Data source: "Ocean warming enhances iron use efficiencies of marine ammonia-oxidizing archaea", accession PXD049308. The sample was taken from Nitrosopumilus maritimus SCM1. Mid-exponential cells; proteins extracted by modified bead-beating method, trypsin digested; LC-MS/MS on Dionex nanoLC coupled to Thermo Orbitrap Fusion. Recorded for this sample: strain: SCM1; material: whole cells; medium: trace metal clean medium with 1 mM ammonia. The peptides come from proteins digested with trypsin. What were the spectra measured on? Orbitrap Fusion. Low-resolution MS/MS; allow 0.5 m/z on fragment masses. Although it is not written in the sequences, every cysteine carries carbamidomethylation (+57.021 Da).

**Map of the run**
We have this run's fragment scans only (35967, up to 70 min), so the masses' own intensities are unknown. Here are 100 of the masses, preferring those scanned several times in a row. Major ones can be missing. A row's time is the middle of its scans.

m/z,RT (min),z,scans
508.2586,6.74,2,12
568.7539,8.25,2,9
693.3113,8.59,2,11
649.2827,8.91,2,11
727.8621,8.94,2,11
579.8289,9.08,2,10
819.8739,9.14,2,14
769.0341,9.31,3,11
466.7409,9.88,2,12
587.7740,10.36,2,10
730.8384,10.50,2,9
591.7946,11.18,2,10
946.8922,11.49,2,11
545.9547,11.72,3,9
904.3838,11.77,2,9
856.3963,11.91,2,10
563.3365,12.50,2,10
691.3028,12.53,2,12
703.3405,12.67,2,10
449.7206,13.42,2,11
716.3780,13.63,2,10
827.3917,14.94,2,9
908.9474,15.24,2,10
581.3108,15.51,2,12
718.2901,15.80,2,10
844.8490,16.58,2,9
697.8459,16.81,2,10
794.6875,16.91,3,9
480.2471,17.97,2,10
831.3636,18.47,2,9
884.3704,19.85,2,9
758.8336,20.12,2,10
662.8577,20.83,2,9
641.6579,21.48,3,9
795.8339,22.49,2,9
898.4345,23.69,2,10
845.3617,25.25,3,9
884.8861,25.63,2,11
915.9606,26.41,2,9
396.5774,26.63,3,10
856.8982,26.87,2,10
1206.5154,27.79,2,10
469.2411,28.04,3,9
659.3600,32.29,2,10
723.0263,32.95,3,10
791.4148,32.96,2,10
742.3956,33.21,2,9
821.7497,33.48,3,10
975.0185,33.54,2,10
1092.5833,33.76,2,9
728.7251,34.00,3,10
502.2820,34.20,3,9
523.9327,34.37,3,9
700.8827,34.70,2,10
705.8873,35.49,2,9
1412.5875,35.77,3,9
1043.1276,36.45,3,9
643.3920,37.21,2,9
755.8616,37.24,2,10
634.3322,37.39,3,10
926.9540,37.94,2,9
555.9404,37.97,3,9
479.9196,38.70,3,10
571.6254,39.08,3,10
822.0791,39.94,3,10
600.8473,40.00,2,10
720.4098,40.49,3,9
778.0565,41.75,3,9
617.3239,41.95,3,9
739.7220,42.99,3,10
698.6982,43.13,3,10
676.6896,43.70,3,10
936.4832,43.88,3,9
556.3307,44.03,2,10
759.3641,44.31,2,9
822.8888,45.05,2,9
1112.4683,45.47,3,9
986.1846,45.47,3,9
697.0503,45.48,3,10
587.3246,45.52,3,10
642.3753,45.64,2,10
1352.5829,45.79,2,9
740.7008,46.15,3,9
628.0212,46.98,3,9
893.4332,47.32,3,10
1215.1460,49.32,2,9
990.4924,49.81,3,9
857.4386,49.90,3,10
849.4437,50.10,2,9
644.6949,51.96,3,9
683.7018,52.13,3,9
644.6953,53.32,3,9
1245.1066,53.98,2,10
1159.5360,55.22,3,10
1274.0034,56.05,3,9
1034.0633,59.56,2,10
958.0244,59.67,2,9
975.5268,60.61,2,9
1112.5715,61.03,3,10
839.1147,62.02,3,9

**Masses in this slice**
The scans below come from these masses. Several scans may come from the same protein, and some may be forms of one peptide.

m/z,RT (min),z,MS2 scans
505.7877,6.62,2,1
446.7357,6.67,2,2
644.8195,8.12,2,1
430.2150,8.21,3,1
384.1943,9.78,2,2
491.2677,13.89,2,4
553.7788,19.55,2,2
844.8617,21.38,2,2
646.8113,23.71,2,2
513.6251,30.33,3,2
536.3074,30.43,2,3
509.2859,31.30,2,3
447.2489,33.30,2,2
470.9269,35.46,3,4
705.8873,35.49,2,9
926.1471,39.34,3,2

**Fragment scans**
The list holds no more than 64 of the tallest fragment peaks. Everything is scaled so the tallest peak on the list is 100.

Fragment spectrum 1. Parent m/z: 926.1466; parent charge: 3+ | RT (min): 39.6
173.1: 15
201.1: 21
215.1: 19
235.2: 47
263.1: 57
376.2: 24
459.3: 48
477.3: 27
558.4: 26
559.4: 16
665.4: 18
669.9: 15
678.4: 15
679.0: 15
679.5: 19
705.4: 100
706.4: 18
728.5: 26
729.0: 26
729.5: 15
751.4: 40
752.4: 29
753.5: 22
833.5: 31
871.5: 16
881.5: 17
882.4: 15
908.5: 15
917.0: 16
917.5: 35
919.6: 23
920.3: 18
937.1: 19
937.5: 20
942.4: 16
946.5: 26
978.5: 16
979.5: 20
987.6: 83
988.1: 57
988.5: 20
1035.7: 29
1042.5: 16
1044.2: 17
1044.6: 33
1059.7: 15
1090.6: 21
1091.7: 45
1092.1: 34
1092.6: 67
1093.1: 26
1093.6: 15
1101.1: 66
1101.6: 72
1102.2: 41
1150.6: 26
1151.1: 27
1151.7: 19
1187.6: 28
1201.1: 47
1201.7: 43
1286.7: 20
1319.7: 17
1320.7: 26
Candidate sequences:
- DFITVNITNENTQVQILKPGMTGDK | 99%
Fragment matches:
173.1: 15 ?
201.1: 21 ?
215.1: 19 ?
235.2: 47 a2
263.1: 57 b2
376.2: 24 b3
459.3: 48 b4-H2O
477.3: 27 b4
558.4: 26 b5-H2O
559.4: 16 ?
665.4: 18 ?
669.9: 15 ?
678.4: 15 ?
679.0: 15 ?
679.5: 19 ?
705.4: 100 y7
706.4: 18 y7 13C
728.5: 26 ?
729.0: 26 ?
729.5: 15 ?
751.4: 40 ?
752.4: 29 ?
753.5: 22 ?
833.5: 31 y8
871.5: 16 ?
881.5: 17 ?
882.4: 15 ?
908.5: 15 ?
917.0: 16 ?
917.5: 35 ?
919.6: 23 ?
920.3: 18 precursor-H2O^3
937.1: 19 y17^2
937.5: 20 ?
942.4: 16 ?
946.5: 26 y9
978.5: 16 ?
979.5: 20 ?
987.6: 83 y18^2
988.1: 57 ?
988.5: 20 ?
1035.7: 29 ?
1042.5: 16 ?
1044.2: 17 y19^2
1044.6: 33 ?
1059.7: 15 y10
1090.6: 21 ?
1091.7: 45 ?
1092.1: 34 ?
1092.6: 67 ?
1093.1: 26 ?
1093.6: 15 ?
1101.1: 66 y20^2
1101.6: 72 ?
1102.2: 41 ?
1150.6: 26 y21^2
1151.1: 27 ?
1151.7: 19 ?
1187.6: 28 y11
1201.1: 47 y22^2
1201.7: 43 ?
1286.7: 20 y12
1319.7: 17 ?
1320.7: 26 ?

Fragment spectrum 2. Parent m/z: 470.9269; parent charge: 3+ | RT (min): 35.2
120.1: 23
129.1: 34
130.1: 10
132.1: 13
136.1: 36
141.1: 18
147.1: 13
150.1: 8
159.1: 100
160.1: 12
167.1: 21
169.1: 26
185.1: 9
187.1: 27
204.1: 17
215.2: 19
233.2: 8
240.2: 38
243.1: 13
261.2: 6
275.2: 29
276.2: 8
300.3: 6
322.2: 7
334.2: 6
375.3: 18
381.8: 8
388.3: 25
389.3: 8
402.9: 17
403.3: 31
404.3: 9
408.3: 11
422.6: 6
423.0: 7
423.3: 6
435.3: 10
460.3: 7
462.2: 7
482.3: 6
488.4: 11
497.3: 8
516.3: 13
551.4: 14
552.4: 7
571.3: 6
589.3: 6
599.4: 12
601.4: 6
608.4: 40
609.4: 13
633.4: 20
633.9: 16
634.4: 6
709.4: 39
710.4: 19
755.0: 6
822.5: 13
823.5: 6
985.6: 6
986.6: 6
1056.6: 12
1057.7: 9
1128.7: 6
Candidate sequences:
- SVPAAYLTGYLAGK | 99%
Fragment matches:
120.1: 23 ?
129.1: 34 y1-H2O
130.1: 10 ?
132.1: 13 ?
136.1: 36 immonium Y
141.1: 18 ?
147.1: 13 y1
150.1: 8 ?
159.1: 100 a2
160.1: 12 ?
167.1: 21 ?
169.1: 26 b2-H2O
185.1: 9 ?
187.1: 27 b2
204.1: 17 y2
215.2: 19 ?
233.2: 8 ?
240.2: 38 ?
243.1: 13 ?
261.2: 6 ?
275.2: 29 y3
276.2: 8 ?
300.3: 6 ?
322.2: 7 ?
334.2: 6 ?
375.3: 18 ?
381.8: 8 ?
388.3: 25 y4
389.3: 8 y4 13C
402.9: 17 ?
403.3: 31 ?
404.3: 9 ?
408.3: 11 b5-H2O
422.6: 6 ?
423.0: 7 ?
423.3: 6 ?
435.3: 10 ?
460.3: 7 ?
462.2: 7 ?
482.3: 6 ?
488.4: 11 ?
497.3: 8 ?
516.3: 13 ?
551.4: 14 y5
552.4: 7 y5 13C
571.3: 6 b6-H2O
589.3: 6 b6
599.4: 12 ?
601.4: 6 ?
608.4: 40 y6
609.4: 13 y6 13C
633.4: 20 ?
633.9: 16 ?
634.4: 6 ?
709.4: 39 y7
710.4: 19 y7 13C
755.0: 6 ?
822.5: 13 y8
823.5: 6 y8 13C
985.6: 6 y9
986.6: 6 ?
1056.6: 12 y10
1057.7: 9 y10 13C
1128.7: 6 ?

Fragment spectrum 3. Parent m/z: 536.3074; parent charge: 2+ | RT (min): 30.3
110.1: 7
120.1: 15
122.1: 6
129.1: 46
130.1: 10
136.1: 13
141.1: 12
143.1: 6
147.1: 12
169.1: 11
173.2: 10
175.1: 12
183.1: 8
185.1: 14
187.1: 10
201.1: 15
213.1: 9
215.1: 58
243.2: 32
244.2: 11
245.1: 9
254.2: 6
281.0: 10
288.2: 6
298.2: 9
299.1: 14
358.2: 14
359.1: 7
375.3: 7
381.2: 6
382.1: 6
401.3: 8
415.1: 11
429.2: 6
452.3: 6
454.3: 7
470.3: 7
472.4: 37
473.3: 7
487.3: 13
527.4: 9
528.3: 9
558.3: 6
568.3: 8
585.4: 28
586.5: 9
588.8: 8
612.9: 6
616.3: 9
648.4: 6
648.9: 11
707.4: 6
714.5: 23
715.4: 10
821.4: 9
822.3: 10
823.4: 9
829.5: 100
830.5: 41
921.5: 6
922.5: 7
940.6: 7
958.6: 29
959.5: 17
Candidate sequences:
- LEDEIALLR | 99%
Fragment matches:
110.1: 7 ?
120.1: 15 ?
122.1: 6 ?
129.1: 46 ?
130.1: 10 ?
136.1: 13 ?
141.1: 12 ?
143.1: 6 ?
147.1: 12 ?
169.1: 11 ?
173.2: 10 ?
175.1: 12 y1
183.1: 8 ?
185.1: 14 ?
187.1: 10 ?
201.1: 15 ?
213.1: 9 ?
215.1: 58 a2
243.2: 32 b2
244.2: 11 ?
245.1: 9 ?
254.2: 6 ?
281.0: 10 ?
288.2: 6 y2
298.2: 9 ?
299.1: 14 ?
358.2: 14 b3
359.1: 7 ?
375.3: 7 ?
381.2: 6 ?
382.1: 6 ?
401.3: 8 y3
415.1: 11 ?
429.2: 6 ?
452.3: 6 ?
454.3: 7 y4-H2O
470.3: 7 ?
472.4: 37 y4
473.3: 7 y4 13C
487.3: 13 b4
527.4: 9 precursor-H2O^2
528.3: 9 ?
558.3: 6 ?
568.3: 8 ?
585.4: 28 y5
586.5: 9 y5 13C
588.8: 8 ?
612.9: 6 ?
616.3: 9 ?
648.4: 6 ?
648.9: 11 ?
707.4: 6 ?
714.5: 23 y6
715.4: 10 y6 13C
821.4: 9 ?
822.3: 10 ?
823.4: 9 ?
829.5: 100 y7
830.5: 41 y7 13C
921.5: 6 ?
922.5: 7 ?
940.6: 7 y8-H2O
958.6: 29 y8
959.5: 17 y8 13C

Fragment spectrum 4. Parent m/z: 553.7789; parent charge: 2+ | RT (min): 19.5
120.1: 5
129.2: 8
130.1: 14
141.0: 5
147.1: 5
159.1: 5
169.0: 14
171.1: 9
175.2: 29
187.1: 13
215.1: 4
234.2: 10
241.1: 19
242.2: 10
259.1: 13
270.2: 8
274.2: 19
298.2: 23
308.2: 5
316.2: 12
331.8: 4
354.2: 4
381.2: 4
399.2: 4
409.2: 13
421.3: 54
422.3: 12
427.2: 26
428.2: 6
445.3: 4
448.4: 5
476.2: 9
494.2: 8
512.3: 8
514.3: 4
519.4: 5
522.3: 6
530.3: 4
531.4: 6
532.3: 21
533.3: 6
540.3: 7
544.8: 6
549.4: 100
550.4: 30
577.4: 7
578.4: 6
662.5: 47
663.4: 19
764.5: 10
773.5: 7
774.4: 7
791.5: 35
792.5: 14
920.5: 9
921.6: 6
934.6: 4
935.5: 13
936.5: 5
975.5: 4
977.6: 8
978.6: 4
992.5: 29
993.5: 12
Candidate sequences:
- EGEEIQFVR | 99%
Fragment matches:
120.1: 5 immonium F
129.2: 8 ?
130.1: 14 ?
141.0: 5 ?
147.1: 5 ?
159.1: 5 a2
169.0: 14 b2-H2O
171.1: 9 ?
175.2: 29 y1
187.1: 13 b2
215.1: 4 ?
234.2: 10 ?
241.1: 19 ?
242.2: 10 ?
259.1: 13 ?
270.2: 8 ?
274.2: 19 y2
298.2: 23 b3-H2O
308.2: 5 ?
316.2: 12 b3
331.8: 4 y5^2
354.2: 4 ?
381.2: 4 ?
399.2: 4 ?
409.2: 13 ?
421.3: 54 y3
422.3: 12 y3 13C
427.2: 26 b4-H2O
428.2: 6 ?
445.3: 4 b4
448.4: 5 ?
476.2: 9 ?
494.2: 8 ?
512.3: 8 ?
514.3: 4 ?
519.4: 5 ?
522.3: 6 ?
530.3: 4 a5
531.4: 6 y4-H2O
532.3: 21 y4-NH3
533.3: 6 y4-NH3 13C
540.3: 7 b5-H2O
544.8: 6 precursor-H2O^2
549.4: 100 y4
550.4: 30 y4 13C
577.4: 7 ?
578.4: 6 ?
662.5: 47 y5
663.4: 19 y5 13C
764.5: 10 ?
773.5: 7 y6-H2O
774.4: 7 ?
791.5: 35 y6
792.5: 14 y6 13C
920.5: 9 y7
921.6: 6 y7 13C
934.6: 4 ?
935.5: 13 ?
936.5: 5 ?
975.5: 4 ?
977.6: 8 y8
978.6: 4 y8 13C
992.5: 29 ?
993.5: 12 ?

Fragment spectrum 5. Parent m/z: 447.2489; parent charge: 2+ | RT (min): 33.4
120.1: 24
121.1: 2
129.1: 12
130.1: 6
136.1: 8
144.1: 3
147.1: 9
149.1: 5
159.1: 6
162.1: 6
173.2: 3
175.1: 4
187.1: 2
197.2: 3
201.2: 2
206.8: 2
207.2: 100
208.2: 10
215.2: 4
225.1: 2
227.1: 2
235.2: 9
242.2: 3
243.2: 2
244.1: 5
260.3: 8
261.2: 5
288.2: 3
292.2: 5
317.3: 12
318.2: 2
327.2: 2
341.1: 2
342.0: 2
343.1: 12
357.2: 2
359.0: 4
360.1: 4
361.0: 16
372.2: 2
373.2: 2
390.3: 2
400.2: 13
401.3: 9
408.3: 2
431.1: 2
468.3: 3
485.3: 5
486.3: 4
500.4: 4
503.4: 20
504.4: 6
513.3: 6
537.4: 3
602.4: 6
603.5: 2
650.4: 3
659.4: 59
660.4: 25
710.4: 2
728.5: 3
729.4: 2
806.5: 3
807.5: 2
Candidate sequences:
- SFGVWGLK | 99%
Fragment matches:
120.1: 24 immonium F
121.1: 2 ?
129.1: 12 y1-H2O
130.1: 6 ?
136.1: 8 ?
144.1: 3 ?
147.1: 9 y1
149.1: 5 ?
159.1: 6 immonium W
162.1: 6 ?
173.2: 3 ?
175.1: 4 ?
187.1: 2 ?
197.2: 3 ?
201.2: 2 ?
206.8: 2 ?
207.2: 100 a2
208.2: 10 ?
215.2: 4 ?
225.1: 2 ?
227.1: 2 ?
235.2: 9 b2
242.2: 3 y2-H2O
243.2: 2 ?
244.1: 5 ?
260.3: 8 y2
261.2: 5 ?
288.2: 3 ?
292.2: 5 b3
317.3: 12 y3
318.2: 2 ?
327.2: 2 ?
341.1: 2 ?
342.0: 2 ?
343.1: 12 ?
357.2: 2 ?
359.0: 4 ?
360.1: 4 ?
361.0: 16 ?
372.2: 2 ?
373.2: 2 ?
390.3: 2 ?
400.2: 13 ?
401.3: 9 ?
408.3: 2 ?
431.1: 2 ?
468.3: 3 ?
485.3: 5 y4-H2O
486.3: 4 ?
500.4: 4 ?
503.4: 20 y4
504.4: 6 y4 13C
513.3: 6 ?
537.4: 3 ?
602.4: 6 y5
603.5: 2 y5 13C
650.4: 3 ?
659.4: 59 y6
660.4: 25 y6 13C
710.4: 2 ?
728.5: 3 ?
729.4: 2 ?
806.5: 3 y7
807.5: 2 y7 13C

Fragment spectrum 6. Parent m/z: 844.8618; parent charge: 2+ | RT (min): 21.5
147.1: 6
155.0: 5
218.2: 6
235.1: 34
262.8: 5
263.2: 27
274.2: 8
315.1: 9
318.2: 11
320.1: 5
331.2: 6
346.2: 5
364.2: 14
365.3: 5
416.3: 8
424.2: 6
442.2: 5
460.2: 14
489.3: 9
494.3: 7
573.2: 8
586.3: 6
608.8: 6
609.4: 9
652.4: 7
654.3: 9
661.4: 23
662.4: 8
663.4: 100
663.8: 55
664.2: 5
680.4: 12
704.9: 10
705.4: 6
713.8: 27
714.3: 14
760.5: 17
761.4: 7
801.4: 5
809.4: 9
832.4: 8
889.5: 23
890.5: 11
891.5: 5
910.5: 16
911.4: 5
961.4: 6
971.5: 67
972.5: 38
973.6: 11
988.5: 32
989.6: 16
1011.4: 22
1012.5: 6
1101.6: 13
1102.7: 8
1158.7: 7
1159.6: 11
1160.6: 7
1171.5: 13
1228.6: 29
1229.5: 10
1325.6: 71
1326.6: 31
Candidate sequences:
- DFTPGCTTEADEFAK | 99%
Fragment matches:
147.1: 6 y1
155.0: 5 ?
218.2: 6 y2
235.1: 34 a2
262.8: 5 ?
263.2: 27 b2
274.2: 8 ?
315.1: 9 ?
318.2: 11 ?
320.1: 5 ?
331.2: 6 ?
346.2: 5 b3-H2O
364.2: 14 b3
365.3: 5 y3
416.3: 8 ?
424.2: 6 ?
442.2: 5 ?
460.2: 14 ?
489.3: 9 ?
494.3: 7 y4
573.2: 8 ?
586.3: 6 y10^2
608.8: 6 ?
609.4: 9 y5
652.4: 7 ?
654.3: 9 y12-H2O^2
661.4: 23 ?
662.4: 8 ?
663.4: 100 y12^2 or y6-NH3
663.8: 55 ?
664.2: 5 ?
680.4: 12 y6
704.9: 10 y13-H2O^2
705.4: 6 ?
713.8: 27 y13^2
714.3: 14 ?
760.5: 17 ?
761.4: 7 ?
801.4: 5 ?
809.4: 9 y7
832.4: 8 ?
889.5: 23 ?
890.5: 11 ?
891.5: 5 ?
910.5: 16 y8
911.4: 5 y8 13C
961.4: 6 ?
971.5: 67 ?
972.5: 38 ?
973.6: 11 ?
988.5: 32 ?
989.6: 16 ?
1011.4: 22 y9
1012.5: 6 y9 13C
1101.6: 13 ?
1102.7: 8 ?
1158.7: 7 ?
1159.6: 11 ?
1160.6: 7 ?
1171.5: 13 y10
1228.6: 29 y11
1229.5: 10 y11 13C
1325.6: 71 y12
1326.6: 31 y12 13C

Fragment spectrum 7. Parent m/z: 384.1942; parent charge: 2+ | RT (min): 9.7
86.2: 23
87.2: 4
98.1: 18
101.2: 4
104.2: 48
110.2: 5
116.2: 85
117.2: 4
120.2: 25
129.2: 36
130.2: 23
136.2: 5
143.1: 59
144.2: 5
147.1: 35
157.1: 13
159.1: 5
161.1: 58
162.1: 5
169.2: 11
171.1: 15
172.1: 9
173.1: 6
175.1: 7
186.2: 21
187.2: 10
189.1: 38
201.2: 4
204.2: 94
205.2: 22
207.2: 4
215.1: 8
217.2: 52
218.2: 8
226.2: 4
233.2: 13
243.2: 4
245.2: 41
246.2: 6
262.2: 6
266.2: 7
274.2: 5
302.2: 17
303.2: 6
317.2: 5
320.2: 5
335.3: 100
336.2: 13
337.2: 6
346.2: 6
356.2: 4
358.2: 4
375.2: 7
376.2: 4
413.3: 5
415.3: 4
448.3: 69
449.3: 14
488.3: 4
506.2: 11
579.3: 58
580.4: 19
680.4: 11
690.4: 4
Candidate sequences:
- STMLMGK | 99%
Fragment matches:
86.2: 23 immonium L/I
87.2: 4 ?
98.1: 18 ?
101.2: 4 ?
104.2: 48 immonium M
110.2: 5 ?
116.2: 85 ?
117.2: 4 ?
120.2: 25 ?
129.2: 36 y1-H2O
130.2: 23 ?
136.2: 5 ?
143.1: 59 ?
144.2: 5 ?
147.1: 35 y1
157.1: 13 ?
159.1: 5 ?
161.1: 58 a2
162.1: 5 ?
169.2: 11 ?
171.1: 15 b2-H2O
172.1: 9 ?
173.1: 6 ?
175.1: 7 ?
186.2: 21 y2-H2O
187.2: 10 ?
189.1: 38 b2
201.2: 4 ?
204.2: 94 y2
205.2: 22 ?
207.2: 4 ?
215.1: 8 ?
217.2: 52 ?
218.2: 8 ?
226.2: 4 ?
233.2: 13 ?
243.2: 4 ?
245.2: 41 ?
246.2: 6 ?
262.2: 6 ?
266.2: 7 ?
274.2: 5 ?
302.2: 17 b3-H2O
303.2: 6 ?
317.2: 5 y3-H2O
320.2: 5 b3
335.3: 100 y3
336.2: 13 ?
337.2: 6 ?
346.2: 6 ?
356.2: 4 ?
358.2: 4 ?
375.2: 7 precursor-H2O^2
376.2: 4 ?
413.3: 5 ?
415.3: 4 b4-H2O
448.3: 69 y4
449.3: 14 y4 13C
488.3: 4 ?
506.2: 11 ?
579.3: 58 y5
580.4: 19 y5 13C
680.4: 11 y6
690.4: 4 ?

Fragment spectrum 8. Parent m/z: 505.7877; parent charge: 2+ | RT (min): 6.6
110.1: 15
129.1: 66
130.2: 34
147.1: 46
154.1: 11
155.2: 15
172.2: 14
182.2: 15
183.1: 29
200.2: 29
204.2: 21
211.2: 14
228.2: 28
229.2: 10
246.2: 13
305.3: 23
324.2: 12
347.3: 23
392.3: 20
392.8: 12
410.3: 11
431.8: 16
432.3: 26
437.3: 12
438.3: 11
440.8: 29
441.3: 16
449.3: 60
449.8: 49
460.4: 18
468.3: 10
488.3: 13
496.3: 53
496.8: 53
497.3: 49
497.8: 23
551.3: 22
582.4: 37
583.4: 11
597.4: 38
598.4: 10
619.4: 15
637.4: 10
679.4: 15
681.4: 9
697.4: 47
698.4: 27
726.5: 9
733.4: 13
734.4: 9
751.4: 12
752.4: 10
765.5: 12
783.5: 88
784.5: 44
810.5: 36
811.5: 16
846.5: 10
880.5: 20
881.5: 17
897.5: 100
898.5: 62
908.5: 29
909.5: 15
Candidate sequences:
- INGEHLTVK | 99%
Fragment matches:
110.1: 15 immonium H
129.1: 66 y1-H2O
130.2: 34 ?
147.1: 46 y1
154.1: 11 ?
155.2: 15 ?
172.2: 14 ?
182.2: 15 ?
183.1: 29 ?
200.2: 29 a2
204.2: 21 ?
211.2: 14 b2-NH3
228.2: 28 b2
229.2: 10 ?
246.2: 13 y2
305.3: 23 ?
324.2: 12 ?
347.3: 23 y3
392.3: 20 y7^2
392.8: 12 ?
410.3: 11 ?
431.8: 16 ?
432.3: 26 ?
437.3: 12 ?
438.3: 11 ?
440.8: 29 ?
441.3: 16 ?
449.3: 60 y8^2
449.8: 49 ?
460.4: 18 y4
468.3: 10 ?
488.3: 13 ?
496.3: 53 ?
496.8: 53 precursor-H2O^2
497.3: 49 ?
497.8: 23 ?
551.3: 22 b5
582.4: 37 ?
583.4: 11 ?
597.4: 38 y5
598.4: 10 y5 13C
619.4: 15 ?
637.4: 10 ?
679.4: 15 ?
681.4: 9 ?
697.4: 47 ?
698.4: 27 ?
726.5: 9 y6
733.4: 13 ?
734.4: 9 ?
751.4: 12 ?
752.4: 10 ?
765.5: 12 b7
783.5: 88 y7
784.5: 44 y7 13C
810.5: 36 ?
811.5: 16 ?
846.5: 10 b8-H2O
880.5: 20 y8-NH3
881.5: 17 ?
897.5: 100 y8
898.5: 62 y8 13C
908.5: 29 ?
909.5: 15 ?

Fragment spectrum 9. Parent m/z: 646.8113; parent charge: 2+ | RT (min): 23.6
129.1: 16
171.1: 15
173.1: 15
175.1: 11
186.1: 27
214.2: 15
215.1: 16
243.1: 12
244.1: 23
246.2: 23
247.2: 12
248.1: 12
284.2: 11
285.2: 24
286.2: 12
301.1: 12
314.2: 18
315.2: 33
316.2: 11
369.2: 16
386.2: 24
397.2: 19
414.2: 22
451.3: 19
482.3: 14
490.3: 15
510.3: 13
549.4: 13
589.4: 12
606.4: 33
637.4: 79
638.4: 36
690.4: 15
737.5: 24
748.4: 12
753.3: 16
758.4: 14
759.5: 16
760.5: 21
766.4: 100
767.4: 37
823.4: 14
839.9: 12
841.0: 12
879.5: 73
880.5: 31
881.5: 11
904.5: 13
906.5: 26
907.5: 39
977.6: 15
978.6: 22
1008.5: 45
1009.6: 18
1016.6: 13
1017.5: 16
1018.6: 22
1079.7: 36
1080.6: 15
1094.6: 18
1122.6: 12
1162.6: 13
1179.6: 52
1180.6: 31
Candidate sequences:
- IGNELEGEFER | 99%
Fragment matches:
129.1: 16 ?
171.1: 15 b2
173.1: 15 ?
175.1: 11 y1
186.1: 27 ?
214.2: 15 ?
215.1: 16 ?
243.1: 12 ?
244.1: 23 ?
246.2: 23 ?
247.2: 12 ?
248.1: 12 ?
284.2: 11 ?
285.2: 24 b3
286.2: 12 ?
301.1: 12 ?
314.2: 18 ?
315.2: 33 ?
316.2: 11 ?
369.2: 16 ?
386.2: 24 a4
397.2: 19 b4-NH3
414.2: 22 b4
451.3: 19 y3
482.3: 14 ?
490.3: 15 ?
510.3: 13 b5-NH3
549.4: 13 ?
589.4: 12 ?
606.4: 33 ?
637.4: 79 y5
638.4: 36 y5 13C
690.4: 15 ?
737.5: 24 ?
748.4: 12 y6-H2O
753.3: 16 ?
758.4: 14 ?
759.5: 16 ?
760.5: 21 ?
766.4: 100 y6
767.4: 37 y6 13C
823.4: 14 ?
839.9: 12 ?
841.0: 12 ?
879.5: 73 y7
880.5: 31 y7 13C
881.5: 11 ?
904.5: 13 ?
906.5: 26 ?
907.5: 39 ?
977.6: 15 ?
978.6: 22 ?
1008.5: 45 y8
1009.6: 18 y8 13C
1016.6: 13 ?
1017.5: 16 ?
1018.6: 22 ?
1079.7: 36 ?
1080.6: 15 ?
1094.6: 18 ?
1122.6: 12 y9
1162.6: 13 ?
1179.6: 52 y10
1180.6: 31 y10 13C

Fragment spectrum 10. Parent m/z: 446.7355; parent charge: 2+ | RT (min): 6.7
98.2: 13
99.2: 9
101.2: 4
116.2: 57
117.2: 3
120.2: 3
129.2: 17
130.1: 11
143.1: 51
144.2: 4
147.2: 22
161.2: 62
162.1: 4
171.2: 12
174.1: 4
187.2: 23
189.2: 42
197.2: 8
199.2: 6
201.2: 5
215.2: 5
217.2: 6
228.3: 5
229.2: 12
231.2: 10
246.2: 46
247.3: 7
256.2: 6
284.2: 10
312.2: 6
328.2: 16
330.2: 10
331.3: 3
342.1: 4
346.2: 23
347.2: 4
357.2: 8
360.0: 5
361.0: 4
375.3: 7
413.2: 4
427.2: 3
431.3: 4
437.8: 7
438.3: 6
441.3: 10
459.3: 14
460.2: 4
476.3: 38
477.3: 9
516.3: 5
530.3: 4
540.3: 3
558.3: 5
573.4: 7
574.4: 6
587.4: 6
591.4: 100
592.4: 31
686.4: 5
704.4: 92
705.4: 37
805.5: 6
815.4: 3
Candidate sequences:
- STIDTEVK | 99%
Fragment matches:
98.2: 13 ?
99.2: 9 ?
101.2: 4 ?
116.2: 57 ?
117.2: 3 ?
120.2: 3 ?
129.2: 17 y1-H2O
130.1: 11 ?
143.1: 51 ?
144.2: 4 ?
147.2: 22 y1
161.2: 62 a2
162.1: 4 ?
171.2: 12 b2-H2O
174.1: 4 ?
187.2: 23 ?
189.2: 42 b2
197.2: 8 ?
199.2: 6 ?
201.2: 5 ?
215.2: 5 ?
217.2: 6 ?
228.3: 5 y2-H2O
229.2: 12 y2-NH3
231.2: 10 ?
246.2: 46 y2
247.3: 7 ?
256.2: 6 ?
284.2: 10 b3-H2O
312.2: 6 ?
328.2: 16 ?
330.2: 10 ?
331.3: 3 ?
342.1: 4 ?
346.2: 23 ?
347.2: 4 ?
357.2: 8 y3-H2O
360.0: 5 ?
361.0: 4 ?
375.3: 7 y3
413.2: 4 ?
427.2: 3 ?
431.3: 4 ?
437.8: 7 precursor-H2O^2
438.3: 6 ?
441.3: 10 ?
459.3: 14 y4-NH3
460.2: 4 y4-NH3 13C
476.3: 38 y4
477.3: 9 y4 13C
516.3: 5 ?
530.3: 4 ?
540.3: 3 ?
558.3: 5 ?
573.4: 7 y5-H2O
574.4: 6 ?
587.4: 6 ?
591.4: 100 y5
592.4: 31 y5 13C
686.4: 5 y6-H2O
704.4: 92 y6
705.4: 37 y6 13C
805.5: 6 y7
815.4: 3 ?

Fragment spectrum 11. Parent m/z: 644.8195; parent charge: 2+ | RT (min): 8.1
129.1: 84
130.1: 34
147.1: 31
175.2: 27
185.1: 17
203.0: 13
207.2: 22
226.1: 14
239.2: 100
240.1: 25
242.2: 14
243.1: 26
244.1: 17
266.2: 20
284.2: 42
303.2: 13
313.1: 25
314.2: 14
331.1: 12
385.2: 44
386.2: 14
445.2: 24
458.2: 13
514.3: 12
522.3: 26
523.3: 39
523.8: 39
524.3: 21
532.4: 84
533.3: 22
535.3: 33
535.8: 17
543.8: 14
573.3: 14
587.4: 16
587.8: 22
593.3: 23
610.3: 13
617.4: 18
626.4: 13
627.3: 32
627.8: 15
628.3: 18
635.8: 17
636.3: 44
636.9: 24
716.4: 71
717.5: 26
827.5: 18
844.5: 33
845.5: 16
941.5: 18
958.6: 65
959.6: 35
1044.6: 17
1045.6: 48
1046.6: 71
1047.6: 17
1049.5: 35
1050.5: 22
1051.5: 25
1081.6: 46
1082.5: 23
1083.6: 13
Candidate sequences:
- DSQNQAIFTHK | 99%
Fragment matches:
129.1: 84 y1-H2O
130.1: 34 ?
147.1: 31 y1
175.2: 27 a2
185.1: 17 b2-H2O
203.0: 13 b2
207.2: 22 ?
226.1: 14 ?
239.2: 100 ?
240.1: 25 ?
242.2: 14 ?
243.1: 26 ?
244.1: 17 ?
266.2: 20 y2-H2O
284.2: 42 y2
303.2: 13 a3
313.1: 25 b3-H2O
314.2: 14 ?
331.1: 12 b3
385.2: 44 y3
386.2: 14 y3 13C
445.2: 24 b4
458.2: 13 ?
514.3: 12 y4-H2O
522.3: 26 ?
523.3: 39 ?
523.8: 39 ?
524.3: 21 ?
532.4: 84 y4
533.3: 22 y4 13C
535.3: 33 ?
535.8: 17 ?
543.8: 14 y9^2
573.3: 14 b5
587.4: 16 y10^2
587.8: 22 ?
593.3: 23 ?
610.3: 13 ?
617.4: 18 ?
626.4: 13 b6-H2O
627.3: 32 ?
627.8: 15 ?
628.3: 18 ?
635.8: 17 precursor-H2O^2
636.3: 44 ?
636.9: 24 ?
716.4: 71 y6
717.5: 26 y6 13C
827.5: 18 y7-NH3
844.5: 33 y7
845.5: 16 y7 13C
941.5: 18 y8-NH3
958.6: 65 y8
959.6: 35 y8 13C
1044.6: 17 ?
1045.6: 48 ?
1046.6: 71 ?
1047.6: 17 ?
1049.5: 35 ?
1050.5: 22 ?
1051.5: 25 ?
1081.6: 46 ?
1082.5: 23 ?
1083.6: 13 ?

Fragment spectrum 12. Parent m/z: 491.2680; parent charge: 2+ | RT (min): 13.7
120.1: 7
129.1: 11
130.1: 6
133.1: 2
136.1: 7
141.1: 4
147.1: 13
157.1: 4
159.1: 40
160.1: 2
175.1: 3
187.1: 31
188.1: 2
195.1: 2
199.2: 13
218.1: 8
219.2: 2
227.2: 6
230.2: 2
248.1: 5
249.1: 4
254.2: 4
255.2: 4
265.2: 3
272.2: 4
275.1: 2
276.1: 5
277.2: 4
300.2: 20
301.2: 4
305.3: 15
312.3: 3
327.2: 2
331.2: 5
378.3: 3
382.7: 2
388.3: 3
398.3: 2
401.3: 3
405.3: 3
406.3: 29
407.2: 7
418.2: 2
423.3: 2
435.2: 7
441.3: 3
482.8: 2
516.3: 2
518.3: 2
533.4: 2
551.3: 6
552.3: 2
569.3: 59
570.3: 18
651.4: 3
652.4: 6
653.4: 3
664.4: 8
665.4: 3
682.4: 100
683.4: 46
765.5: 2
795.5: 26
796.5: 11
Candidate sequences:
- DAILYTGTK | 99%
Fragment matches:
120.1: 7 ?
129.1: 11 y1-H2O
130.1: 6 ?
133.1: 2 ?
136.1: 7 immonium Y
141.1: 4 ?
147.1: 13 y1
157.1: 4 ?
159.1: 40 a2
160.1: 2 ?
175.1: 3 ?
187.1: 31 b2
188.1: 2 ?
195.1: 2 ?
199.2: 13 ?
218.1: 8 ?
219.2: 2 ?
227.2: 6 ?
230.2: 2 y2-H2O
248.1: 5 y2
249.1: 4 ?
254.2: 4 ?
255.2: 4 ?
265.2: 3 ?
272.2: 4 a3
275.1: 2 ?
276.1: 5 ?
277.2: 4 ?
300.2: 20 b3
301.2: 4 ?
305.3: 15 y3
312.3: 3 ?
327.2: 2 ?
331.2: 5 ?
378.3: 3 ?
382.7: 2 ?
388.3: 3 y4-H2O
398.3: 2 ?
401.3: 3 ?
405.3: 3 ?
406.3: 29 y4
407.2: 7 y4 13C
418.2: 2 ?
423.3: 2 ?
435.2: 7 ?
441.3: 3 ?
482.8: 2 ?
516.3: 2 ?
518.3: 2 ?
533.4: 2 ?
551.3: 6 y5-H2O
552.3: 2 ?
569.3: 59 y5
570.3: 18 y5 13C
651.4: 3 ?
652.4: 6 ?
653.4: 3 ?
664.4: 8 y6-H2O
665.4: 3 ?
682.4: 100 y6
683.4: 46 y6 13C
765.5: 2 ?
795.5: 26 y7
796.5: 11 y7 13C

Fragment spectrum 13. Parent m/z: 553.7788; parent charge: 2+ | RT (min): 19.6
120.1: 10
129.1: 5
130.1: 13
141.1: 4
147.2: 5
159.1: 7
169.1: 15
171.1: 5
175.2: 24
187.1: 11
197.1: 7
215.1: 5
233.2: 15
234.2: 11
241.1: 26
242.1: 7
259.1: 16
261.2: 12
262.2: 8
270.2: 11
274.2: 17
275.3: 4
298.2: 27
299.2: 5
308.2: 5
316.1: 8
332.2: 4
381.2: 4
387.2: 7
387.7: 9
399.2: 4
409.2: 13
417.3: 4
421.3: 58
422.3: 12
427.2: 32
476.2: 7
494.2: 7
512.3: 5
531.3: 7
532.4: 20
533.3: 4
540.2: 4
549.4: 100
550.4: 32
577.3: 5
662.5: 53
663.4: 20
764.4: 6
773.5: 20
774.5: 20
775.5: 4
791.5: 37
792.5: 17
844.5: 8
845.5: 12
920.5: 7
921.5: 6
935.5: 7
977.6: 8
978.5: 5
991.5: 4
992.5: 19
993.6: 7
Same precursor as scan 4 and at about the same time. The peaks in common include that scan's y1, y2, y3, y4, y5, y6, y7 and y8.
Candidate sequences:
- EGEEIQFVR | 99%
Fragment matches:
120.1: 10 immonium F
129.1: 5 ?
130.1: 13 ?
141.1: 4 ?
147.2: 5 ?
159.1: 7 a2
169.1: 15 b2-H2O
171.1: 5 ?
175.2: 24 y1
187.1: 11 b2
197.1: 7 ?
215.1: 5 ?
233.2: 15 ?
234.2: 11 ?
241.1: 26 ?
242.1: 7 ?
259.1: 16 ?
261.2: 12 ?
262.2: 8 ?
270.2: 11 ?
274.2: 17 y2
275.3: 4 ?
298.2: 27 b3-H2O
299.2: 5 ?
308.2: 5 ?
316.1: 8 b3
332.2: 4 ?
381.2: 4 ?
387.2: 7 ?
387.7: 9 ?
399.2: 4 ?
409.2: 13 ?
417.3: 4 ?
421.3: 58 y3
422.3: 12 y3 13C
427.2: 32 b4-H2O
476.2: 7 ?
494.2: 7 ?
512.3: 5 ?
531.3: 7 y4-H2O
532.4: 20 y4-NH3
533.3: 4 y4-NH3 13C
540.2: 4 b5-H2O
549.4: 100 y4
550.4: 32 y4 13C
577.3: 5 ?
662.5: 53 y5
663.4: 20 y5 13C
764.4: 6 ?
773.5: 20 y6-H2O
774.5: 20 y6-NH3
775.5: 4 y6-NH3 13C
791.5: 37 y6
792.5: 17 y6 13C
844.5: 8 ?
845.5: 12 ?
920.5: 7 y7
921.5: 6 ?
935.5: 7 ?
977.6: 8 y8
978.5: 5 y8 13C
991.5: 4 ?
992.5: 19 ?
993.6: 7 ?

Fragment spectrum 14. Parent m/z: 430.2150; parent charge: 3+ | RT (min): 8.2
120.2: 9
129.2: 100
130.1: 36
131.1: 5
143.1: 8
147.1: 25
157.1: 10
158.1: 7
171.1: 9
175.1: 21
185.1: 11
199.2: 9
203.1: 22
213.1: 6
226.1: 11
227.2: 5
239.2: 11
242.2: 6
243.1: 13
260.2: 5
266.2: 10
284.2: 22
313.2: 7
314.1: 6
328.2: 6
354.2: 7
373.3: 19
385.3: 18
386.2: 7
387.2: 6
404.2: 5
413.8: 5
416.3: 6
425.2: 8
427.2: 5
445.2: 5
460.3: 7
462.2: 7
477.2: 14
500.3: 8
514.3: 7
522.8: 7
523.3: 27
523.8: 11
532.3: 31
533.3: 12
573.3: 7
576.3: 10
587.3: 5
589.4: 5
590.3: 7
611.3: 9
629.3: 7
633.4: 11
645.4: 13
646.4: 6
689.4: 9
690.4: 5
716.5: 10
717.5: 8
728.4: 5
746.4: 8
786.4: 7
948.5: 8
Same neutral mass as scan 11, in a different charge state and at about the same time. Shared peaks include scan 11's b4, b5, y1, y2, y3, y4, y6 and y10^2.
Candidate sequences:
- DSQNQAIFTHK | 99%
Fragment matches:
120.2: 9 immonium F
129.2: 100 y1-H2O
130.1: 36 ?
131.1: 5 ?
143.1: 8 ?
147.1: 25 y1
157.1: 10 ?
158.1: 7 ?
171.1: 9 ?
175.1: 21 a2
185.1: 11 b2-H2O
199.2: 9 ?
203.1: 22 b2
213.1: 6 ?
226.1: 11 ?
227.2: 5 ?
239.2: 11 ?
242.2: 6 ?
243.1: 13 ?
260.2: 5 ?
266.2: 10 y2-H2O
284.2: 22 y2
313.2: 7 b3-H2O
314.1: 6 ?
328.2: 6 ?
354.2: 7 ?
373.3: 19 ?
385.3: 18 y3
386.2: 7 y3 13C
387.2: 6 ?
404.2: 5 ?
413.8: 5 y7-H2O^2
416.3: 6 ?
425.2: 8 ?
427.2: 5 b4-H2O
445.2: 5 b4
460.3: 7 ?
462.2: 7 ?
477.2: 14 ?
500.3: 8 ?
514.3: 7 y4-H2O
522.8: 7 ?
523.3: 27 ?
523.8: 11 ?
532.3: 31 y4
533.3: 12 y4 13C
573.3: 7 b5
576.3: 10 ?
587.3: 5 y10^2
589.4: 5 ?
590.3: 7 ?
611.3: 9 ?
629.3: 7 ?
633.4: 11 ?
645.4: 13 y5
646.4: 6 y5 13C
689.4: 9 ?
690.4: 5 ?
716.5: 10 y6
717.5: 8 ?
728.4: 5 ?
746.4: 8 ?
786.4: 7 ?
948.5: 8 ?

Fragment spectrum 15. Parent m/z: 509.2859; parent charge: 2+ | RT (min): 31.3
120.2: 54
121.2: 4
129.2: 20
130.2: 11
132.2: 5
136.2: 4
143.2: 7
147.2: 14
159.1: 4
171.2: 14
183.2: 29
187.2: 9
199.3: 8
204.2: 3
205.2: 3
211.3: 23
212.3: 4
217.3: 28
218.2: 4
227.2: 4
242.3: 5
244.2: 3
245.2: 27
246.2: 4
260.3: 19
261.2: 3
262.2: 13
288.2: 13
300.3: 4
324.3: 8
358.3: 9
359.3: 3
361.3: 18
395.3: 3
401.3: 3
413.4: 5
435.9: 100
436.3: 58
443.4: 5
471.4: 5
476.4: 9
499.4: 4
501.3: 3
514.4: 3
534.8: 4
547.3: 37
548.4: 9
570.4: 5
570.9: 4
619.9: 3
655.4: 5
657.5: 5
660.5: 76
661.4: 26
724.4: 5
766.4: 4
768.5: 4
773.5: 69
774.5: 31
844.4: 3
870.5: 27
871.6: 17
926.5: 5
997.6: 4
Candidate sequences:
- FPLLADVDK | 99%
Fragment matches:
120.2: 54 ?
121.2: 4 ?
129.2: 20 y1-H2O
130.2: 11 ?
132.2: 5 ?
136.2: 4 ?
143.2: 7 ?
147.2: 14 y1
159.1: 4 ?
171.2: 14 ?
183.2: 29 ?
187.2: 9 ?
199.3: 8 ?
204.2: 3 ?
205.2: 3 ?
211.3: 23 ?
212.3: 4 ?
217.3: 28 a2
218.2: 4 ?
227.2: 4 b2-H2O
242.3: 5 ?
244.2: 3 y2-H2O
245.2: 27 b2
246.2: 4 ?
260.3: 19 ?
261.2: 3 ?
262.2: 13 y2
288.2: 13 ?
300.3: 4 ?
324.3: 8 ?
358.3: 9 b3
359.3: 3 b3 13C
361.3: 18 y3
395.3: 3 ?
401.3: 3 ?
413.4: 5 ?
435.9: 100 y8^2
436.3: 58 ?
443.4: 5 a4
471.4: 5 b4
476.4: 9 y4
499.4: 4 ?
501.3: 3 ?
514.4: 3 ?
534.8: 4 ?
547.3: 37 y5
548.4: 9 y5 13C
570.4: 5 ?
570.9: 4 ?
619.9: 3 ?
655.4: 5 ?
657.5: 5 b6
660.5: 76 y6
661.4: 26 y6 13C
724.4: 5 ?
766.4: 4 ?
768.5: 4 ?
773.5: 69 y7
774.5: 31 y7 13C
844.4: 3 ?
870.5: 27 y8
871.6: 17 b8
926.5: 5 ?
997.6: 4 ?

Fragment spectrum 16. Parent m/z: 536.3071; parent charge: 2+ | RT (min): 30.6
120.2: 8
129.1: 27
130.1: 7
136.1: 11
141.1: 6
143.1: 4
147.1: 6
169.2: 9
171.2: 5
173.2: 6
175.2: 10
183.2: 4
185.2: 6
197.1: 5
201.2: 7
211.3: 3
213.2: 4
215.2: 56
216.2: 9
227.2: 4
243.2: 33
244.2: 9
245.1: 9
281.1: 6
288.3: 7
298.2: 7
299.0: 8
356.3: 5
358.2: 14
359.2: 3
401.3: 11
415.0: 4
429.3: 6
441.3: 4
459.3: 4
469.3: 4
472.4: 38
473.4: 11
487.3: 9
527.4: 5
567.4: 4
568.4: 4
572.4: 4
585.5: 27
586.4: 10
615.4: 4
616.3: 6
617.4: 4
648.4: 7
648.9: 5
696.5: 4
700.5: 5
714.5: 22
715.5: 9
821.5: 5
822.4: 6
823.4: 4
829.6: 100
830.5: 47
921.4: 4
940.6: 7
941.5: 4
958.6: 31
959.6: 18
Same precursor as scan 3 and at about the same time. The peaks in common include that scan's y1, y2, y3, y4, y5, y6, y7 and y8.
Candidate sequences:
- LEDEIALLR | 99%
Fragment matches:
120.2: 8 ?
129.1: 27 ?
130.1: 7 ?
136.1: 11 ?
141.1: 6 ?
143.1: 4 ?
147.1: 6 ?
169.2: 9 ?
171.2: 5 ?
173.2: 6 ?
175.2: 10 y1
183.2: 4 ?
185.2: 6 ?
197.1: 5 ?
201.2: 7 ?
211.3: 3 ?
213.2: 4 ?
215.2: 56 a2
216.2: 9 ?
227.2: 4 ?
243.2: 33 b2
244.2: 9 ?
245.1: 9 ?
281.1: 6 ?
288.3: 7 y2
298.2: 7 ?
299.0: 8 ?
356.3: 5 ?
358.2: 14 b3
359.2: 3 b3 13C
401.3: 11 y3
415.0: 4 ?
429.3: 6 ?
441.3: 4 ?
459.3: 4 a4
469.3: 4 b4-H2O
472.4: 38 y4
473.4: 11 y4 13C
487.3: 9 b4
527.4: 5 precursor-H2O^2
567.4: 4 ?
568.4: 4 y5-NH3
572.4: 4 a5
585.5: 27 y5
586.4: 10 y5 13C
615.4: 4 ?
616.3: 6 ?
617.4: 4 ?
648.4: 7 ?
648.9: 5 ?
696.5: 4 y6-H2O
700.5: 5 ?
714.5: 22 y6
715.5: 9 y6 13C
821.5: 5 ?
822.4: 6 ?
823.4: 4 ?
829.6: 100 y7
830.5: 47 y7 13C
921.4: 4 ?
940.6: 7 y8-H2O
941.5: 4 ?
958.6: 31 y8
959.6: 18 y8 13C

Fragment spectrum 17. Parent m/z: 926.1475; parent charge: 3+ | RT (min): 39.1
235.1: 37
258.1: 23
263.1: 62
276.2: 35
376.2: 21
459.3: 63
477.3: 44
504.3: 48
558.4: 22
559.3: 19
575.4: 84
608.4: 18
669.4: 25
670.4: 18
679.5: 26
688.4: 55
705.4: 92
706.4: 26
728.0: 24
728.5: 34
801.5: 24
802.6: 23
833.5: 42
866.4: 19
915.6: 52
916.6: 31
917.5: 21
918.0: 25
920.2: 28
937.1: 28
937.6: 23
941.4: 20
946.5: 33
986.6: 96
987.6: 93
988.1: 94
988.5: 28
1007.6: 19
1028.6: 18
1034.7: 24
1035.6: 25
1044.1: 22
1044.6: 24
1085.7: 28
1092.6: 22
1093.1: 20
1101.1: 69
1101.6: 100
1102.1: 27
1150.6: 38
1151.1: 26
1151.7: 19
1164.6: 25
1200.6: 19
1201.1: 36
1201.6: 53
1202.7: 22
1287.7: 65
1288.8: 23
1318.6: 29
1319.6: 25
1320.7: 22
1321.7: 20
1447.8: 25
The same precursor as scan 1 and at about the same time. The peaks in common include that scan's y7, y8, y9, y17^2, y19^2, y20^2, y21^2 and y22^2.
Candidate sequences:
- DFITVNITNENTQVQILKPGMTGDK | 99%
Fragment matches:
235.1: 37 a2
258.1: 23 ?
263.1: 62 b2
276.2: 35 y5^2
376.2: 21 b3
459.3: 63 b4-H2O
477.3: 44 b4
504.3: 48 ?
558.4: 22 b5-H2O
559.3: 19 ?
575.4: 84 ?
608.4: 18 y6
669.4: 25 ?
670.4: 18 ?
679.5: 26 ?
688.4: 55 ?
705.4: 92 y7
706.4: 26 y7 13C
728.0: 24 ?
728.5: 34 ?
801.5: 24 ?
802.6: 23 ?
833.5: 42 y8
866.4: 19 ?
915.6: 52 ?
916.6: 31 ?
917.5: 21 ?
918.0: 25 ?
920.2: 28 precursor-H2O^3
937.1: 28 y17^2
937.6: 23 ?
941.4: 20 ?
946.5: 33 y9
986.6: 96 ?
987.6: 93 ?
988.1: 94 ?
988.5: 28 ?
1007.6: 19 ?
1028.6: 18 ?
1034.7: 24 ?
1035.6: 25 ?
1044.1: 22 y19^2
1044.6: 24 ?
1085.7: 28 ?
1092.6: 22 ?
1093.1: 20 ?
1101.1: 69 y20^2
1101.6: 100 ?
1102.1: 27 ?
1150.6: 38 y21^2
1151.1: 26 ?
1151.7: 19 ?
1164.6: 25 ?
1200.6: 19 ?
1201.1: 36 y22^2
1201.6: 53 ?
1202.7: 22 ?
1287.7: 65 ?
1288.8: 23 ?
1318.6: 29 ?
1319.6: 25 ?
1320.7: 22 ?
1321.7: 20 ?
1447.8: 25 ?

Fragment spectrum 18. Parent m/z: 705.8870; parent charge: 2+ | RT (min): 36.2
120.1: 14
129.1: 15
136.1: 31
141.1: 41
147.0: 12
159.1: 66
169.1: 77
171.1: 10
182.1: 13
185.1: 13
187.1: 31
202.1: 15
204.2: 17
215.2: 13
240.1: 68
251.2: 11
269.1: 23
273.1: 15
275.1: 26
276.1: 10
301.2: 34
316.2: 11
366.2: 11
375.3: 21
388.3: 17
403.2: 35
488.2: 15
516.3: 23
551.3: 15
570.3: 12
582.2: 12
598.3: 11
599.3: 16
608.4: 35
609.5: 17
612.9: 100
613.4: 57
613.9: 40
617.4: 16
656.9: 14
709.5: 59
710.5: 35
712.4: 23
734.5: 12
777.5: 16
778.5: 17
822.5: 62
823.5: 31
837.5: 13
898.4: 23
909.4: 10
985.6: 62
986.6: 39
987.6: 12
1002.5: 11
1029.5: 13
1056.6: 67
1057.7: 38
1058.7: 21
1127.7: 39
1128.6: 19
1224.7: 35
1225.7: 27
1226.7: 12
Same neutral mass as scan 2, in a different charge state. Recurring here: scan 2's y3, y4, y5, y6, y7, y8, y9 and y10.
Candidate sequences:
- SVPAAYLTGYLAGK | 99%
Fragment matches:
120.1: 14 ?
129.1: 15 ?
136.1: 31 immonium Y
141.1: 41 ?
147.0: 12 y1
159.1: 66 a2
169.1: 77 b2-H2O
171.1: 10 ?
182.1: 13 ?
185.1: 13 ?
187.1: 31 b2
202.1: 15 ?
204.2: 17 y2
215.2: 13 ?
240.1: 68 ?
251.2: 11 ?
269.1: 23 ?
273.1: 15 ?
275.1: 26 y3
276.1: 10 ?
301.2: 34 ?
316.2: 11 ?
366.2: 11 ?
375.3: 21 ?
388.3: 17 y4
403.2: 35 ?
488.2: 15 ?
516.3: 23 ?
551.3: 15 y5
570.3: 12 ?
582.2: 12 ?
598.3: 11 ?
599.3: 16 ?
608.4: 35 y6
609.5: 17 y6 13C
612.9: 100 y12^2
613.4: 57 ?
613.9: 40 ?
617.4: 16 ?
656.9: 14 ?
709.5: 59 y7
710.5: 35 y7 13C
712.4: 23 ?
734.5: 12 ?
777.5: 16 ?
778.5: 17 ?
822.5: 62 y8
823.5: 31 y8 13C
837.5: 13 ?
898.4: 23 ?
909.4: 10 ?
985.6: 62 y9
986.6: 39 y9 13C
987.6: 12 ?
1002.5: 11 ?
1029.5: 13 ?
1056.6: 67 y10
1057.7: 38 y10 13C
1058.7: 21 ?
1127.7: 39 y11
1128.6: 19 y11 13C
1224.7: 35 y12
1225.7: 27 y12 13C
1226.7: 12 ?

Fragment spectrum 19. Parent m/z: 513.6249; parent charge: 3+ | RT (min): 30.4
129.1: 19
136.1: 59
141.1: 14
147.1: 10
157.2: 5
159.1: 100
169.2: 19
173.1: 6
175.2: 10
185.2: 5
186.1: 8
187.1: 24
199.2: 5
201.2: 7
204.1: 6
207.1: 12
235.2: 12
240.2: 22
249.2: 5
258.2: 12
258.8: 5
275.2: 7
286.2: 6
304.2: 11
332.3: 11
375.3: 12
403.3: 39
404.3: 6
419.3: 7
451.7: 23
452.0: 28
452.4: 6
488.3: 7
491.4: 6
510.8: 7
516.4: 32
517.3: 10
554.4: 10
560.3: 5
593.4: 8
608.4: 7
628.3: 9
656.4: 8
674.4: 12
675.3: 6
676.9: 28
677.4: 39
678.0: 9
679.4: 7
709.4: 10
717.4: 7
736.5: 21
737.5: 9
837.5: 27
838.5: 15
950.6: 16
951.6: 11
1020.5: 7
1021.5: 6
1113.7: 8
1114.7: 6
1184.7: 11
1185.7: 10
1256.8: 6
Relative to scan 18, the neutral mass is about 128.09 Da heavier. The peaks in common include that scan's b2 and y1. Moved by the same mass: that scan's y2 to 332.3 (y3 here), y3 to 403.3 (y4 here), y4 to 516.4 (y5 here), y5 to 679.4 (y6 here), y6 to 736.5 (y7 here).
Candidate sequences:
- SVPAAYLTGYLAGKK | 99%
Fragment matches:
129.1: 19 y1-H2O
136.1: 59 immonium Y
141.1: 14 ?
147.1: 10 y1
157.2: 5 ?
159.1: 100 a2
169.2: 19 ?
173.1: 6 ?
175.2: 10 ?
185.2: 5 ?
186.1: 8 ?
187.1: 24 b2
199.2: 5 ?
201.2: 7 ?
204.1: 6 ?
207.1: 12 ?
235.2: 12 ?
240.2: 22 ?
249.2: 5 ?
258.2: 12 y2-NH3
258.8: 5 y5^2
275.2: 7 y2
286.2: 6 ?
304.2: 11 ?
332.3: 11 y3
375.3: 12 ?
403.3: 39 y4
404.3: 6 y4 13C
419.3: 7 ?
451.7: 23 y13^3
452.0: 28 ?
452.4: 6 ?
488.3: 7 ?
491.4: 6 ?
510.8: 7 ?
516.4: 32 y5
517.3: 10 y5 13C
554.4: 10 ?
560.3: 5 ?
593.4: 8 ?
608.4: 7 ?
628.3: 9 y12^2
656.4: 8 ?
674.4: 12 ?
675.3: 6 ?
676.9: 28 y13^2
677.4: 39 ?
678.0: 9 ?
679.4: 7 y6
709.4: 10 ?
717.4: 7 y14-H2O^2
736.5: 21 y7
737.5: 9 y7 13C
837.5: 27 y8
838.5: 15 y8 13C
950.6: 16 y9
951.6: 11 y9 13C
1020.5: 7 ?
1021.5: 6 ?
1113.7: 8 y10
1114.7: 6 y10 13C
1184.7: 11 y11
1185.7: 10 y11 13C
1256.8: 6 ?

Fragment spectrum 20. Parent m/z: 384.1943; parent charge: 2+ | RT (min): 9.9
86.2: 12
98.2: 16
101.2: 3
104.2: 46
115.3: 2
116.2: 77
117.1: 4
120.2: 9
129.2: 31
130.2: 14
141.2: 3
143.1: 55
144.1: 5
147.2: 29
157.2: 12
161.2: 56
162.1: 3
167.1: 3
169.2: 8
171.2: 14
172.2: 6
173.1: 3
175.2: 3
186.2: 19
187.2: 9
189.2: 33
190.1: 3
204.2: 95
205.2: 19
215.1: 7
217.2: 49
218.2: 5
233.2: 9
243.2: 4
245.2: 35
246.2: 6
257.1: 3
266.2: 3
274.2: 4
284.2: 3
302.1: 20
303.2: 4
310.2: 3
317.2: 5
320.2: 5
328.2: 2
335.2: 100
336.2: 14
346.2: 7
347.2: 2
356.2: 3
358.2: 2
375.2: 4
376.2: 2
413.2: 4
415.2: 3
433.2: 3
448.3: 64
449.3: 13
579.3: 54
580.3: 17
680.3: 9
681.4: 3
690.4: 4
The same precursor as scan 7 and at about the same time. Shared peaks include that scan's b2, b3, y1, y2, y3, y4, y5 and y6.
Candidate sequences:
- STMLMGK | 99%
Fragment matches:
86.2: 12 immonium L/I
98.2: 16 ?
101.2: 3 ?
104.2: 46 immonium M
115.3: 2 ?
116.2: 77 ?
117.1: 4 ?
120.2: 9 ?
129.2: 31 y1-H2O
130.2: 14 ?
141.2: 3 ?
143.1: 55 ?
144.1: 5 ?
147.2: 29 y1
157.2: 12 ?
161.2: 56 a2
162.1: 3 ?
167.1: 3 ?
169.2: 8 ?
171.2: 14 b2-H2O
172.2: 6 ?
173.1: 3 ?
175.2: 3 ?
186.2: 19 y2-H2O
187.2: 9 ?
189.2: 33 b2
190.1: 3 ?
204.2: 95 y2
205.2: 19 ?
215.1: 7 ?
217.2: 49 ?
218.2: 5 ?
233.2: 9 ?
243.2: 4 ?
245.2: 35 ?
246.2: 6 ?
257.1: 3 ?
266.2: 3 ?
274.2: 4 ?
284.2: 3 ?
302.1: 20 b3-H2O
303.2: 4 ?
310.2: 3 ?
317.2: 5 y3-H2O
320.2: 5 b3
328.2: 2 ?
335.2: 100 y3
336.2: 14 ?
346.2: 7 ?
347.2: 2 ?
356.2: 3 ?
358.2: 2 ?
375.2: 4 precursor-H2O^2
376.2: 2 ?
413.2: 4 ?
415.2: 3 b4-H2O
433.2: 3 b4
448.3: 64 y4
449.3: 13 y4 13C
579.3: 54 y5
580.3: 17 y5 13C
680.3: 9 y6
681.4: 3 y6 13C
690.4: 4 ?

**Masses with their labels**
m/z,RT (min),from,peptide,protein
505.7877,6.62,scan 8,INGEHLTVK,rpl18
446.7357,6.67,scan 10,STIDTEVK,rpl18
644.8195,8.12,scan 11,DSQNQAIFTHK,gltX
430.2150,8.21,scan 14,DSQNQAIFTHK,gltX
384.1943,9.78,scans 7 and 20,STMLMGK,rpl18
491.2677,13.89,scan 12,DAILYTGTK,rpl18
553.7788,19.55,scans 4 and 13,EGEEIQFVR,gltX
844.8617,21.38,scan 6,DFTPGCTTEADEFAK,thioredoxin-dependent peroxiredoxin (A9A243)
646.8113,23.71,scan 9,IGNELEGEFER,gltX
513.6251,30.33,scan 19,SVPAAYLTGYLAGKK,rpl18
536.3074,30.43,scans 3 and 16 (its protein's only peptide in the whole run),LEDEIALLR,Uncharacterized protein (A9A2M6) (rests on one peptide)
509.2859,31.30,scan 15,FPLLADVDK,thioredoxin-dependent peroxiredoxin (A9A243)
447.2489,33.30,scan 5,SFGVWGLK,thioredoxin-dependent peroxiredoxin (A9A243)
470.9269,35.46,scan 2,SVPAAYLTGYLAGK,rpl18
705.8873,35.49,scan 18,SVPAAYLTGYLAGK,rpl18
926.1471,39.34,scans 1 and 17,DFITVNITNENTQVQILKPGMTGDK,rpl18

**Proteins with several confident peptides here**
- Scans 1, 2, 7, 8, 10, 12, 17, 18, 19 and 20: 7 peptides of Large ribosomal subunit protein uL18 (rpl18, A9A595). These scans cover residues 21-27, 29-53, 74-88, 96-104, 137-145 and 153-160 of its 160 residues.
- Scans 4, 9, 11, 13 and 14: 3 peptides of Glutamate--tRNA ligase (gltX, A9A423). These scans cover residues 478-488, 544-552 and 559-569 of its 569 residues.
- Scans 5, 6 and 15: 3 peptides of thioredoxin-dependent peroxiredoxin (Nmar_0560, A9A243). These scans cover residues 39-53, 87-95 and 100-107 of its 154 residues.